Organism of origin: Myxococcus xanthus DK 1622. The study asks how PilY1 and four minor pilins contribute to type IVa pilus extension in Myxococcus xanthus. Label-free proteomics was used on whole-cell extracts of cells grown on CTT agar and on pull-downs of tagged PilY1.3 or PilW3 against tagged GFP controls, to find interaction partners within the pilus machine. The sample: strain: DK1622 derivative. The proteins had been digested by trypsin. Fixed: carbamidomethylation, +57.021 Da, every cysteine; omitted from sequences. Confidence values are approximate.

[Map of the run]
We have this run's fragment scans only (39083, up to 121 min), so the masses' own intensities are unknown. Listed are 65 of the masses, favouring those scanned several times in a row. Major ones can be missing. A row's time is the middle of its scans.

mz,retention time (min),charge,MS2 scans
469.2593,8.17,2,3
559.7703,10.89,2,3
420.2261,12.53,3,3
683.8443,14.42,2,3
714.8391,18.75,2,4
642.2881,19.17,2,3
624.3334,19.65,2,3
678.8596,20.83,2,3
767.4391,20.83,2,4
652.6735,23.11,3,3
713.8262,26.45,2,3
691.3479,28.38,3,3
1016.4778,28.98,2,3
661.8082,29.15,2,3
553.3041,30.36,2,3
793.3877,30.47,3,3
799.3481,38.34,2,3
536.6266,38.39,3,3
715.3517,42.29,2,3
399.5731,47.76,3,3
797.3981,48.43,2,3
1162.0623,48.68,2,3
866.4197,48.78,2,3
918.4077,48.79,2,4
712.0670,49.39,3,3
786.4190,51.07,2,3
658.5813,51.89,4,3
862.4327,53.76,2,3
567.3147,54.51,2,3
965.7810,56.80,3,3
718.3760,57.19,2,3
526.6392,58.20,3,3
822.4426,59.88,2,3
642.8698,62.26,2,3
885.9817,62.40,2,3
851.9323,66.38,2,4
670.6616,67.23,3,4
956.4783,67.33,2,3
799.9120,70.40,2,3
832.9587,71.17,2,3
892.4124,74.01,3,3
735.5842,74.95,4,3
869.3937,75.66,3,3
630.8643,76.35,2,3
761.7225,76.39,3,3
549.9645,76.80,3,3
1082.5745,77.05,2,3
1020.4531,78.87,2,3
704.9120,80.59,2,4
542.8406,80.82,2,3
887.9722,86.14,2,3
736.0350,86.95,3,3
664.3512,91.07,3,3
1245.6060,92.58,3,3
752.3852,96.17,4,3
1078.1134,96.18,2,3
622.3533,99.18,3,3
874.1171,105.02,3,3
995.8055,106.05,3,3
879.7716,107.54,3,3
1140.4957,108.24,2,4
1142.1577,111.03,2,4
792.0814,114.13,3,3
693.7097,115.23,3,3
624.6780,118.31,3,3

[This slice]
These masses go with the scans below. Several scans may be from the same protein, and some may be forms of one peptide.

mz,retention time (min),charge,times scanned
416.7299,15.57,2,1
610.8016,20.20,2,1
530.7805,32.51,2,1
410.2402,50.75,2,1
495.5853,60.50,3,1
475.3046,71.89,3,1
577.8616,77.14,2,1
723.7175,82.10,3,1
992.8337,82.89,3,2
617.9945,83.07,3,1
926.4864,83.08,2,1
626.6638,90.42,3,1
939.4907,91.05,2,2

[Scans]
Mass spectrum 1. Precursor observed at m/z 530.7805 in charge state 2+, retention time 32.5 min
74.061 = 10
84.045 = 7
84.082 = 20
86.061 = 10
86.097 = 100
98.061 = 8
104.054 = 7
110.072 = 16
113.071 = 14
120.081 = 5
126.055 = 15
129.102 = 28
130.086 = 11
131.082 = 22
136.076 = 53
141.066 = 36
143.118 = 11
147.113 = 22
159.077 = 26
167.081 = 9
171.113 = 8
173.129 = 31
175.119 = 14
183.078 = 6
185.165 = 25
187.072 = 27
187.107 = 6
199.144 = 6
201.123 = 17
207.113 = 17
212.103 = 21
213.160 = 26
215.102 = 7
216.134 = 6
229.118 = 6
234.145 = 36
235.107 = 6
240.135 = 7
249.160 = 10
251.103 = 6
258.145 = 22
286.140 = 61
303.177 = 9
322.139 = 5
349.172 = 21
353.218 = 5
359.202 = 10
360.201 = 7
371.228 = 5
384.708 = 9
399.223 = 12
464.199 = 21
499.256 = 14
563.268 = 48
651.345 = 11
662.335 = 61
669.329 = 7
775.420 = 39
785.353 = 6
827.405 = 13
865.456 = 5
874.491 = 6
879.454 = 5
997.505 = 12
Candidate sequences:
* ADVLVVDDSK, confident
Fragment assignments:
m/z 86.097: L/I immonium
m/z 286.140: b3
m/z 662.335: y6
m/z 563.268: y5
m/z 775.420: y7
m/z 234.145: y2
m/z 129.102: y1-H2O
m/z 187.072: b2
m/z 159.077: a2
m/z 213.160: int(VL)
m/z 185.165: int(VL-CO)
m/z 258.145: a3
m/z 147.113: y1
m/z 349.172: y3
m/z 464.199: y4
m/z 84.082: K-NH3 immonium
m/z 399.223: b4
m/z 130.086: y1-NH3
m/z 215.102: int(DV)
m/z 874.491: y8
m/z 216.134: y2-H2O
m/z 199.144: int(VV)
m/z 187.107: int(DV-CO)
m/z 371.228: a4

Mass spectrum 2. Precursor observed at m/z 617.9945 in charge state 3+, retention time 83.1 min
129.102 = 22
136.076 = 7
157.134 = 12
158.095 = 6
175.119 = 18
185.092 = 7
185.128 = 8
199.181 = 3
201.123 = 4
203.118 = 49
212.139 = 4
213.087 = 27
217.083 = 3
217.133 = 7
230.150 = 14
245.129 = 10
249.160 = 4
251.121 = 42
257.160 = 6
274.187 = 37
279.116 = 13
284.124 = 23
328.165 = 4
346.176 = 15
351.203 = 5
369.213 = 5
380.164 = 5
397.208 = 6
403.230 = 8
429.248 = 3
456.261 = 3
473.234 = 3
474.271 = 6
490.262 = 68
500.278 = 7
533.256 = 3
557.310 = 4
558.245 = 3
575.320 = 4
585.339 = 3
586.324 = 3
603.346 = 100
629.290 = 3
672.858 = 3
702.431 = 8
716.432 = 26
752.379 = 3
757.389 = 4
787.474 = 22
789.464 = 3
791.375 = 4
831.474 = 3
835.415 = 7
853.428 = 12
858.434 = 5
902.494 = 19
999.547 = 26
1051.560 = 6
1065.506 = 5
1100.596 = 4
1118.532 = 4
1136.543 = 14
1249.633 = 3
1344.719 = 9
Candidate sequences:
* FMTKPFTPDAILSEVR, confident
Fragment assignments:
m/z 603.346: y5
m/z 490.262: y4
m/z 251.121: a2
m/z 274.187: y2
m/z 213.087: int(PD)
m/z 999.547: y9
m/z 716.432: y6
m/z 284.124: int(PDA)
m/z 787.474: y7
m/z 902.494: y8
m/z 175.119: y1
m/z 346.176: int(PFT)
m/z 1136.543: b10
m/z 230.150: int(TK)
m/z 279.116: b2
m/z 853.428: b7
m/z 157.134: int(AI-CO)
m/z 245.129: int(PF)
m/z 1344.719: y12
m/z 403.230: y3
m/z 185.128: int(AI)
m/z 835.415: b7-H2O
m/z 217.133: int(PF-CO)
m/z 500.278: y9²⁺
m/z 185.092: int(PD-CO)
m/z 257.160: y2-NH3
m/z 397.208: int(PDAI)
m/z 474.271: int(TKPF)
m/z 1065.506: b9
m/z 380.164: b3
m/z 212.139: int(TK-H2O)
m/z 1100.596: y10
m/z 1118.532: b10-H2O
m/z 201.123: int(LS)
m/z 328.165: int(PFT-H2O)
m/z 473.234: y4-NH3
m/z 217.083: int(SE)
m/z 672.858: y12²⁺
m/z 752.379: b6
m/z 533.256: b9²⁺
m/z 629.290: int(PFTPDA)
m/z 585.339: y5-H2O
m/z 1249.633: b11
m/z 586.324: y5-NH3

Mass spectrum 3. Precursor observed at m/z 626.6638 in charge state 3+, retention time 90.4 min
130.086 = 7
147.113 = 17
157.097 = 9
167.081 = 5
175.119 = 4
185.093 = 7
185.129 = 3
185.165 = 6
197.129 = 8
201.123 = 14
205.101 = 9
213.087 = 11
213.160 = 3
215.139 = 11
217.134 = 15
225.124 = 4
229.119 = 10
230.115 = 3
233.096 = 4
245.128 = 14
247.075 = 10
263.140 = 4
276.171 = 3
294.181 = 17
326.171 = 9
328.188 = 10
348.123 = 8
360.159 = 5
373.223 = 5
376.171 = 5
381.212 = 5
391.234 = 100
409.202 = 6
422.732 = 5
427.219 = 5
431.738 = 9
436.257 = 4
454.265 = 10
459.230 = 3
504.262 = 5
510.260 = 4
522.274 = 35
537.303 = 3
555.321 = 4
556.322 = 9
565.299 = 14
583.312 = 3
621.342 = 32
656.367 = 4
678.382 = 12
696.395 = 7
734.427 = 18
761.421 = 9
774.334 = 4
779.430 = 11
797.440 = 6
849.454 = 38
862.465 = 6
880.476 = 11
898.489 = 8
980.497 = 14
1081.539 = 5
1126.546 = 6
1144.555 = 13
Candidate sequences:
* ELKPDLTTMDIVMPFK, confident
Fragment assignments:
m/z 391.234: y3
m/z 849.454: y7
m/z 522.274: y4
m/z 621.342: y5
m/z 734.427: y6
m/z 294.181: y2
m/z 147.113: y1
m/z 217.134: int(PF-CO)
m/z 245.128: int(PF)
m/z 201.123: int(DL-CO)
m/z 980.497: y8
m/z 565.299: b5-H2O
m/z 1144.555: b10
m/z 678.382: b6-H2O
m/z 215.139: a2
m/z 779.430: b7-H2O
m/z 213.087: int(PD)
m/z 880.476: b8-H2O
m/z 454.265: int(LKPD)
m/z 247.075: int(MD)
m/z 229.119: int(DL)
m/z 328.188: int(DIV)
m/z 205.101: int(TM-CO)
m/z 326.171: int(PDL)
m/z 348.123: int(TMD)
m/z 898.489: b8
m/z 696.395: b6
m/z 130.086: y1-NH3
m/z 185.093: int(PD-CO)
m/z 1126.546: b10-H2O
m/z 797.440: b7
m/z 185.165: int(IV-CO)
m/z 427.219: int(PDLT)
m/z 373.223: y3-H2O
m/z 1081.539: y9
m/z 376.171: int(MPF)
m/z 360.159: int(MDI)
m/z 504.262: y4-H2O
m/z 233.096: int(TM)
m/z 225.124: b2-H2O
m/z 213.160: int(IV)
m/z 583.312: b5
m/z 276.171: y2-H2O
m/z 459.230: int(MDIV)

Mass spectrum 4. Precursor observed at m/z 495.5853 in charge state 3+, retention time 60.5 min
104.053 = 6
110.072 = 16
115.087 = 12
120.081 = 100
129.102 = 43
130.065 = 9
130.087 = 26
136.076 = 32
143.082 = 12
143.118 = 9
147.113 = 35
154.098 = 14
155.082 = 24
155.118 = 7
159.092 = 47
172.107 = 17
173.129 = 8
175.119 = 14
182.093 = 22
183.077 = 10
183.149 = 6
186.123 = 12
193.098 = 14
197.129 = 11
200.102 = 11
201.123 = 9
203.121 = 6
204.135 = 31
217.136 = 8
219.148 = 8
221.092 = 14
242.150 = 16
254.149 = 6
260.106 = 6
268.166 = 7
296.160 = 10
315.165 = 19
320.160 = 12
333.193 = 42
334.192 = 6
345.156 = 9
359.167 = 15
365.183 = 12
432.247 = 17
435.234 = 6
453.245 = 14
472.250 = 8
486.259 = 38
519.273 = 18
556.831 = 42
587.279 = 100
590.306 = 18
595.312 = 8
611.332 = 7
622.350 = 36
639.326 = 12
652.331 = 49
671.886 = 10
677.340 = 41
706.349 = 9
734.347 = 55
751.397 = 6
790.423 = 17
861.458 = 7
Candidate sequences:
* RSDLDFVGYVEGK, confident
Fragment assignments:
m/z 587.279: b5
m/z 120.081: F immonium
m/z 734.347: b6
m/z 652.331: y6
m/z 129.102: y1-H2O
m/z 147.113: y1
m/z 136.076: Y immonium
m/z 204.135: y2
m/z 130.087: y1-NH3
m/z 315.165: y3-H2O
m/z 432.247: y4
m/z 359.167: b3
m/z 186.123: y2-H2O
m/z 320.160: int(VGY)
m/z 706.349: a6
m/z 595.312: y5
m/z 472.250: b4
m/z 751.397: y7

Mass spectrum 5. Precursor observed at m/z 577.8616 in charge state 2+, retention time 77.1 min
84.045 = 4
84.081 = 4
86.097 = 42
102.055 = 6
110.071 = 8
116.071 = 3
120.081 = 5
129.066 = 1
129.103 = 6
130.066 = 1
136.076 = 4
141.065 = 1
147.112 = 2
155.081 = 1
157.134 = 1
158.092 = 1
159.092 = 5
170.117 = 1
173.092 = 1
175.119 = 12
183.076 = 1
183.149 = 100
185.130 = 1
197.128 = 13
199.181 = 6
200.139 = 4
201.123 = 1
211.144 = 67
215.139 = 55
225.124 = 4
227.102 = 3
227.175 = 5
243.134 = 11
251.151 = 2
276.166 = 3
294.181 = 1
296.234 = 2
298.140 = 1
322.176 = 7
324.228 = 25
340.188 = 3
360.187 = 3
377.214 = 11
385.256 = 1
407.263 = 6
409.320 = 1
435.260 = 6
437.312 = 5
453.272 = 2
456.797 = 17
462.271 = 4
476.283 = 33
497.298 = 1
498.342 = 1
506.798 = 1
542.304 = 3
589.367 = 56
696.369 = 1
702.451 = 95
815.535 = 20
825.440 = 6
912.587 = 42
Candidate sequences:
* ELPIIIVTTR, confident
Fragment assignments:
m/z 183.149: int(LP-CO)
m/z 702.451: y6
m/z 211.144: int(LP)
m/z 589.367: y5
m/z 215.139: a2
m/z 912.587: y8
m/z 86.097: L/I immonium
m/z 476.283: y4
m/z 324.228: int(LPI)
m/z 815.535: y7
m/z 456.797: y8²⁺
m/z 175.119: y1
m/z 243.134: b2
m/z 377.214: y3
m/z 322.176: b3-H2O
m/z 102.055: a1
m/z 435.260: b4-H2O
m/z 199.181: int(II-CO)
m/z 227.175: int(II)
m/z 437.312: int(LPII)
m/z 84.045: E-H2O immonium
m/z 225.124: b2-H2O
m/z 340.188: b3
m/z 276.166: y2
m/z 360.187: y3-NH3
m/z 453.272: b4
m/z 158.092: y1-NH3
m/z 201.123: int(VT)

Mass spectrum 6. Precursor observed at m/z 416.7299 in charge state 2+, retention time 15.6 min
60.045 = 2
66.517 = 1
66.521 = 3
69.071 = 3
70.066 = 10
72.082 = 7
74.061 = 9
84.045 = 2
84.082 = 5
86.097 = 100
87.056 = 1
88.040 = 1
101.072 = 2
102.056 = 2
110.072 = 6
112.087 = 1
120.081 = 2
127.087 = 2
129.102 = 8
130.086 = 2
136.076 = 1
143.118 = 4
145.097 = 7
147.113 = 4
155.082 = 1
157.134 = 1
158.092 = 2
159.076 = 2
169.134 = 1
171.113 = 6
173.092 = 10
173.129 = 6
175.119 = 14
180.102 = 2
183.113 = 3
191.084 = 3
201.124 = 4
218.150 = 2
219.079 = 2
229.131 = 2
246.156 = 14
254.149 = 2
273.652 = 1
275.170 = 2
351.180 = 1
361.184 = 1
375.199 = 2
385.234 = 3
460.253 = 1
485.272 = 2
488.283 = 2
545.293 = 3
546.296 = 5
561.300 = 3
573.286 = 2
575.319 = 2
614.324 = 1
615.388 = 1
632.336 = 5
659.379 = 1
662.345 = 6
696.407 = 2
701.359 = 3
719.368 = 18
Candidate sequences:
* IGSSLEAR, confident
Fragment assignments:
m/z 86.097: L/I immonium
m/z 719.368: y7
m/z 246.156: y2
m/z 175.119: y1
m/z 171.113: b2
m/z 662.345: y6
m/z 143.118: a2
m/z 701.359: y7-H2O
m/z 102.056: E immonium
m/z 60.045: S immonium
m/z 488.283: y4
m/z 375.199: y3
m/z 158.092: y1-NH3
m/z 84.045: E-H2O immonium
m/z 575.319: y5
m/z 229.131: y2-NH3
m/z 112.087: R-NH3 immonium
m/z 351.180: y7-H2O²⁺
Apparently also in the isolation window: LSATVDAR (2+, m/z 416.73): b2 201.124, y3 361.184, y4 460.253, y5 561.300, y6 632.336

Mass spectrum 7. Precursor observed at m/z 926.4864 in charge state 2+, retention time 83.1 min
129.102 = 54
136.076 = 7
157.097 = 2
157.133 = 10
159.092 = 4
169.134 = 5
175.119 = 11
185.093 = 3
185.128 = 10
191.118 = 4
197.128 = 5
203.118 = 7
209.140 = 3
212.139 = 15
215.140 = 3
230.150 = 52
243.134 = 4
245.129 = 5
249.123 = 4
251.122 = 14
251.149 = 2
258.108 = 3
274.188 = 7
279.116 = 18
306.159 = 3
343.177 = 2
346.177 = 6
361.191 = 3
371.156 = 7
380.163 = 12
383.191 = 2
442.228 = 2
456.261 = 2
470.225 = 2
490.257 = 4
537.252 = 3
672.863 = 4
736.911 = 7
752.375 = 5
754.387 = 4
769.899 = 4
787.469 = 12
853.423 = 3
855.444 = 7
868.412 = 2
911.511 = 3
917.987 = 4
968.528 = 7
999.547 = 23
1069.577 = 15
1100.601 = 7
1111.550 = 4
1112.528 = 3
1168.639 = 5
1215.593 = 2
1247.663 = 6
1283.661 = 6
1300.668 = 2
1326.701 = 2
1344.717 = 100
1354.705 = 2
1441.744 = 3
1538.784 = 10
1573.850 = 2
Same neutral mass as scan 2, in a different charge state and at about the same time. The peaks in common include that scan's y1, y2, y4, y7, y9, y10, y12 and y12²⁺.
Candidate sequences:
* FMTKPFTPDAILSEVR, confident
Fragment assignments:
m/z 1344.717: y12
m/z 230.150: int(TK)
m/z 999.547: y9
m/z 279.116: b2
m/z 212.139: int(TK-H2O)
m/z 251.122: a2
m/z 787.469: y7
m/z 380.163: b3
m/z 175.119: y1
m/z 157.133: int(AI-CO)
m/z 185.128: int(AI)
m/z 1100.601: y10
m/z 274.188: y2
m/z 736.911: y13²⁺
m/z 1247.663: y11
m/z 346.177: int(PFT)
m/z 752.375: b6
m/z 245.129: int(PF)
m/z 490.257: y4
m/z 249.123: int(FT)
m/z 672.863: y12²⁺
m/z 361.191: int(MTK)
m/z 853.423: b7
m/z 1326.701: y12-H2O
m/z 1573.850: y14
m/z 343.177: int(MTK-H2O)

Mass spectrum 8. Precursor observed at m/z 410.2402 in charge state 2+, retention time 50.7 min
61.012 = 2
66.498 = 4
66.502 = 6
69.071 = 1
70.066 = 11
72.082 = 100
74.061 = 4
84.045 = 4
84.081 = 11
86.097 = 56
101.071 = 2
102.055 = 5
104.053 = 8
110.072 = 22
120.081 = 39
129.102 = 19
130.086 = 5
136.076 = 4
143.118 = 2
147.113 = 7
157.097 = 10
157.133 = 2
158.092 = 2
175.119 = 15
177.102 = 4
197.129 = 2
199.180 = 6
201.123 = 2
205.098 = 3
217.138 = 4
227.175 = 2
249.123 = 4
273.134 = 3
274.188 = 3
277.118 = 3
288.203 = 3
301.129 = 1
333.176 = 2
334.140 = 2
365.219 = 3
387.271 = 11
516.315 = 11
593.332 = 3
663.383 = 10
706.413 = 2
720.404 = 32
Candidate sequences:
* VGFELVR, confident
Fragment assignments:
m/z 72.082: V immonium
m/z 86.097: L/I immonium
m/z 120.081: F immonium
m/z 720.404: y6
m/z 129.102: a2
m/z 175.119: y1
m/z 387.271: y3
m/z 516.315: y4
m/z 157.097: b2
m/z 663.383: y5
m/z 102.055: E immonium
m/z 177.102: int(GF-CO)
m/z 249.123: int(FE-CO)
m/z 84.045: E-H2O immonium
m/z 205.098: int(GF)
m/z 277.118: int(FE)
m/z 274.188: y2
m/z 158.092: y1-NH3
m/z 334.140: int(GFE)

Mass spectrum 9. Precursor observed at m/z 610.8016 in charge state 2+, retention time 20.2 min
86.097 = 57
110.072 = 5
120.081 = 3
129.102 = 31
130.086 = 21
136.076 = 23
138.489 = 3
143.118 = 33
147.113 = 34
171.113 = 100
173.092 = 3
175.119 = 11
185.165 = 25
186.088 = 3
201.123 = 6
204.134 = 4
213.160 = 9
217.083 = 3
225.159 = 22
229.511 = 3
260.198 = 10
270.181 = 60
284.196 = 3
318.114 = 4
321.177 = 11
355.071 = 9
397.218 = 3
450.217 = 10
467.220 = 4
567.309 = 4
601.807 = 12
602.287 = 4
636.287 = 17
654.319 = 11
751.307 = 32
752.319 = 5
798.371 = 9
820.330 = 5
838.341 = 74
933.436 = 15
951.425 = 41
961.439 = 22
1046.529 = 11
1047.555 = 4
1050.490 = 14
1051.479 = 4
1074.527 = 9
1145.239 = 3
Candidate sequences:
* VAVLSN(deam)GEESSK, confident
Fragment assignments:
m/z 171.113: b2
m/z 838.341: y8
m/z 270.181: b3
m/z 86.097: L/I immonium
m/z 951.425: y9
m/z 147.113: y1
m/z 143.118: a2
m/z 751.307: y7
m/z 129.102: y1-H2O
m/z 185.165: int(VL-CO)
m/z 130.086: y1-NH3
m/z 636.287: y6
m/z 1050.490: y10
m/z 321.177: y3
m/z 450.217: y4
m/z 213.160: int(VL)
m/z 201.123: int(LS)
m/z 820.330: y8-H2O
m/z 567.309: b6-H2O
m/z 602.287: p-NH3²⁺
m/z 284.196: int(AVL)
m/z 217.083: int(ES)

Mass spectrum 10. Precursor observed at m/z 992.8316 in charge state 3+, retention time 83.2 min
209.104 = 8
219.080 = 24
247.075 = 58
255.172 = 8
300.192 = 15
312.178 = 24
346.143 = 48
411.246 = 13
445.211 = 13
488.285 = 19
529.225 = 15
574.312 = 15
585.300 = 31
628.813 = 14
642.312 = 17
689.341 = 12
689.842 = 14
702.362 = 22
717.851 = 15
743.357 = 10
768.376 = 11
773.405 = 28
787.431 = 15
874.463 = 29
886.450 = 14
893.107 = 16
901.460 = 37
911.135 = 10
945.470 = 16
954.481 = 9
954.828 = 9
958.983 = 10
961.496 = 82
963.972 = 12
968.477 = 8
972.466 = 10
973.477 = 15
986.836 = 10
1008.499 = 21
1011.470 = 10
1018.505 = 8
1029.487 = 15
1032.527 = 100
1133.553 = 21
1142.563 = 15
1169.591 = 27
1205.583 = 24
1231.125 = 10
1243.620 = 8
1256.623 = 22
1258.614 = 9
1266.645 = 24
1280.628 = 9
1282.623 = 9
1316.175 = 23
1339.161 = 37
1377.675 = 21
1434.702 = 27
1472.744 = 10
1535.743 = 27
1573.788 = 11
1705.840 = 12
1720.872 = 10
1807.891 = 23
Candidate sequences:
* DMVVACLRPYPGLTFSHASSGLEAIER, confident
Fragment assignments:
m/z 1032.527: y10
m/z 961.496: y9
m/z 247.075: b2
m/z 346.143: b3
m/z 585.300: y11²⁺
m/z 874.463: y8
m/z 1169.591: y11
m/z 219.080: a2
m/z 1205.583: b10
m/z 1266.645: y23²⁺
m/z 1807.891: b16
m/z 1316.175: y24²⁺
m/z 1256.623: y12
m/z 1008.499: b18²⁺
m/z 488.285: y4
m/z 945.470: b8
m/z 787.431: y7
m/z 628.813: y12²⁺
m/z 886.450: y17²⁺
m/z 445.211: b4
m/z 963.972: b17-H2O²⁺
m/z 1573.788: b14
m/z 1472.744: b13
m/z 986.836: p-H2O³⁺
m/z 958.983: y18-H2O²⁺
m/z 1720.872: b15
m/z 1231.125: y22²⁺
m/z 1280.628: b24²⁺
m/z 954.481: y26³⁺
m/z 209.104: int(HA)
Apparently also in the isolation window: SLVPGSTGELTGTAGITGPFTMQAQYVHR (3+, m/z 992.84): b3 300.192, y2 312.178, y3 411.246, y4 574.312, y6 773.405, y7 901.460, y9 1133.553, y11 1377.675, y12 1434.702, y13 1535.743, y15 1705.840

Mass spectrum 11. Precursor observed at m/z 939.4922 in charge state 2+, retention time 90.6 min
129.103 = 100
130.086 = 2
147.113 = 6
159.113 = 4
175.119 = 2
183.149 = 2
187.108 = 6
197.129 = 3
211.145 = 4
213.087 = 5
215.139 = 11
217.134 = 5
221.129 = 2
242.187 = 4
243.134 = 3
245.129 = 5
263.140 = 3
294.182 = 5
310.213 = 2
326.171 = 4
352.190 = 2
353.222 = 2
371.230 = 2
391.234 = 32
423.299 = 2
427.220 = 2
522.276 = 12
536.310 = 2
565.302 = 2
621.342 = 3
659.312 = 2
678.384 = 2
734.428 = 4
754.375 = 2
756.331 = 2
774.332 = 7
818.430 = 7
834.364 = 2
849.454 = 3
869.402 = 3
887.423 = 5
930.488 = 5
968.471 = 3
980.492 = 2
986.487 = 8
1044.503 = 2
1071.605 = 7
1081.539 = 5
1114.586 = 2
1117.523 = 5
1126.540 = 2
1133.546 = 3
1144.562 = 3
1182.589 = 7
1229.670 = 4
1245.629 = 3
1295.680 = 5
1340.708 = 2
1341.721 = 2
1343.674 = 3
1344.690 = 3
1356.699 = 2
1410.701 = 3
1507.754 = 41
The same neutral mass as scan 3, in a different charge state and at about the same time. Shared peaks include scan 3's y2, y3, y4, y5, y6, y7, y8 and y9.
Candidate sequences:
* ELKPDLTTMDIVMPFK, confident
Fragment assignments:
m/z 129.103: y1-H2O
m/z 1507.754: y13
m/z 391.234: y3
m/z 522.276: y4
m/z 215.139: a2
m/z 818.430: y14²⁺
m/z 1182.589: y10
m/z 147.113: y1
m/z 294.182: y2
m/z 217.134: int(PF-CO)
m/z 245.129: int(PF)
m/z 930.488: p-H2O²⁺
m/z 1081.539: y9
m/z 213.087: int(PD)
m/z 1295.680: y11
m/z 326.171: int(PDL)
m/z 242.187: int(LK)
m/z 734.428: y6
m/z 621.342: y5
m/z 1144.562: b10
m/z 243.134: b2
m/z 849.454: y7
m/z 1410.701: y12
m/z 353.222: b3-H2O
m/z 1356.699: b12
m/z 427.220: int(PDLT)
m/z 130.086: y1-NH3
m/z 565.302: b5-H2O
m/z 754.375: y13²⁺
m/z 1126.540: b10-H2O
m/z 980.492: y8
m/z 659.312: int(PDLTTM)
m/z 371.230: b3
m/z 678.384: b6-H2O
Apparently also in the isolation window: SVIPMHYGTFPLLQGTPDALTGELKK (3+, m/z 938.50): b2 187.108, y10 1071.605, b10 1133.546, y12 1229.670, b12 1343.674

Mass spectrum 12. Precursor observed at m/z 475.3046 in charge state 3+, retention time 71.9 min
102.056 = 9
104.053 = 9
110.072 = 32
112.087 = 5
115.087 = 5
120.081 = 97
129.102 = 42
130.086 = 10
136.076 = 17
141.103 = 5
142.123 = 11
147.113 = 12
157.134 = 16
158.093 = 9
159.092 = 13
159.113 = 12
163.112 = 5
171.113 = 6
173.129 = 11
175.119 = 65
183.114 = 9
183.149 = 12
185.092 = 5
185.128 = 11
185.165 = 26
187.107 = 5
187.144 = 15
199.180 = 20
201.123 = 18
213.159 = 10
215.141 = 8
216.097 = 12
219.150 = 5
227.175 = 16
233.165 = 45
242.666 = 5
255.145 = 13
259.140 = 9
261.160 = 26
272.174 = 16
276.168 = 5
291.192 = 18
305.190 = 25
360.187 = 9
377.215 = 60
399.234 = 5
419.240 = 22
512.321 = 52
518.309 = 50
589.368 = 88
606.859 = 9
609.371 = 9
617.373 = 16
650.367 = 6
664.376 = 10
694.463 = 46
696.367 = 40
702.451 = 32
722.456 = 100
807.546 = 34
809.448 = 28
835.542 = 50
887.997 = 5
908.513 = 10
Against scan 5, the neutral mass is about 269.18 Da heavier. Shared peaks include that scan's y1, y2, y3, y5 and y6. Moved by the same mass: scan 5's b2 to 512.321 (b4 here), b3 to 609.371 (b5 here), b4 to 722.456 (b6 here).
Candidate sequences:
* LRELPIIIVTTR, confident
Fragment assignments:
m/z 722.456: b6
m/z 589.368: y5
m/z 175.119: y1
m/z 377.215: y3
m/z 512.321: b4
m/z 835.542: b7
m/z 694.463: a6
m/z 807.546: a7
m/z 702.451: y6
m/z 305.190: b5²⁺
m/z 360.187: y3-NH3
m/z 158.093: y1-NH3
m/z 259.140: y2-NH3
m/z 609.371: b5
m/z 102.056: E immonium
m/z 276.168: y2
m/z 112.087: R-NH3 immonium
m/z 399.234: b3
Apparently also in the isolation window: LDRVPDLVVFPR (3+, m/z 475.95): y2 272.174, y3 419.240, y4 518.309, y5 617.373, b6 696.367, b7 809.448

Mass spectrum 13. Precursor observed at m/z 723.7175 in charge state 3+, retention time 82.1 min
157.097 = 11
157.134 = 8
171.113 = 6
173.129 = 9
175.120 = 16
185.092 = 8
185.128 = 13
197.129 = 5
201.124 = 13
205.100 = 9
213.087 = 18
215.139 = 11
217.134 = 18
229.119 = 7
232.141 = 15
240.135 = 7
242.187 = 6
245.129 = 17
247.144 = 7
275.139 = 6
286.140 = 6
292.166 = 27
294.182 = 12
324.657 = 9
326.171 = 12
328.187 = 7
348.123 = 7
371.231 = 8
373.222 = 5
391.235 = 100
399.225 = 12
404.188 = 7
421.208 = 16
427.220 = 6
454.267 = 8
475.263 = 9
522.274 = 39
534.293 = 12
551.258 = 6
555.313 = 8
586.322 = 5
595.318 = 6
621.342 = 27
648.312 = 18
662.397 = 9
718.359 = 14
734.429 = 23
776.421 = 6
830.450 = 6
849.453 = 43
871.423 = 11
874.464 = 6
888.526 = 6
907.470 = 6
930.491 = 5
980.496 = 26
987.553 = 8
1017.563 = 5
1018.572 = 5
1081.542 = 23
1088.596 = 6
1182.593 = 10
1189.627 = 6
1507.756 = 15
Compared with scan 11, this peptide measures about 291.16 Da heavier. The peaks in common include scan 11's y4, y5, y6, y7, y8, y9, y10 and y13. Shifted by that mass: that scan's b2 to 534.293 (b4 here).
Candidate sequences:
* YKELKPDLTTMDIVMPFK, confident
Fragment assignments:
m/z 391.235: y3
m/z 849.453: y7
m/z 522.274: y4
m/z 621.342: y5
m/z 292.166: b2
m/z 980.496: y8
m/z 734.429: y6
m/z 1081.542: y9
m/z 217.134: int(PF-CO)
m/z 213.087: int(PD)
m/z 245.129: int(PF)
m/z 421.208: b3
m/z 1507.756: y13
m/z 718.359: b12²⁺
m/z 201.124: int(DL-CO)
m/z 534.293: b4
m/z 294.182: y2
m/z 326.171: int(PDL)
m/z 215.139: int(LT)
m/z 1182.593: y10
m/z 454.267: int(LKPD)
m/z 371.231: int(KEL)
m/z 987.553: b8
m/z 185.092: int(PD-CO)
m/z 229.119: int(DL)
m/z 348.123: int(TMD)
m/z 328.187: int(DIV)
m/z 1088.596: b9
m/z 275.139: b2-NH3
m/z 242.187: int(LK)
m/z 427.220: int(PDLT)
m/z 874.464: b7
m/z 586.322: b10-H2O²⁺
m/z 197.129: int(LT-H2O)
m/z 930.491: y16-H2O²⁺
m/z 373.222: y3-H2O

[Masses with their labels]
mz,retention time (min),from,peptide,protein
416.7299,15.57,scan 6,IGSSLEAR,ileS
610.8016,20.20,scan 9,VAVLSN(deam)GEESSK,plsX
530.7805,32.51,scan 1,ADVLVVDDSK,Chemotaxis protein CheY (Q1CWZ3)
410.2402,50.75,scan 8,VGFELVR,plsX
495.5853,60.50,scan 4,RSDLDFVGYVEGK,plsX
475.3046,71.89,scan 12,LRELPIIIVTTR,Chemotaxis protein CheY (Q1CWZ3)
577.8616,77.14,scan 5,ELPIIIVTTR,Chemotaxis protein CheY (Q1CWZ3)
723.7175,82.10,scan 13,YKELKPDLTTMDIVMPFK,difD
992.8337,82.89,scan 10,DMVVACLRPYPGLTFSHASSGLEAIER,Chemotaxis protein CheY (Q1CWZ3)
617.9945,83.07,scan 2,FMTKPFTPDAILSEVR,Chemotaxis protein CheY (Q1CWZ3)
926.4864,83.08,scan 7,FMTKPFTPDAILSEVR,Chemotaxis protein CheY (Q1CWZ3)
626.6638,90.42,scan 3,ELKPDLTTMDIVMPFK,difD
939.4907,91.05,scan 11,ELKPDLTTMDIVMPFK,difD

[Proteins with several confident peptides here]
- Scans 1, 2, 5, 7, 10 and 12: 5 peptides of Chemotaxis protein CheY (MXAN_6965, Q1CWZ3). These scans cover residues 2-11, 15-41, 74-85 and 102-117 of its 125 residues.
- Scans 3, 11 and 13: 2 peptides of Fibril biogenesis regulator DifD (difD, Q1CXR3). These scans cover residues 43-60 of its 122 residues.
- Scans 4, 8 and 9: 3 peptides of Phosphate acyltransferase (plsX, Q1D339). These scans cover residues 84-90, 176-187 and 201-213 of its 353 residues.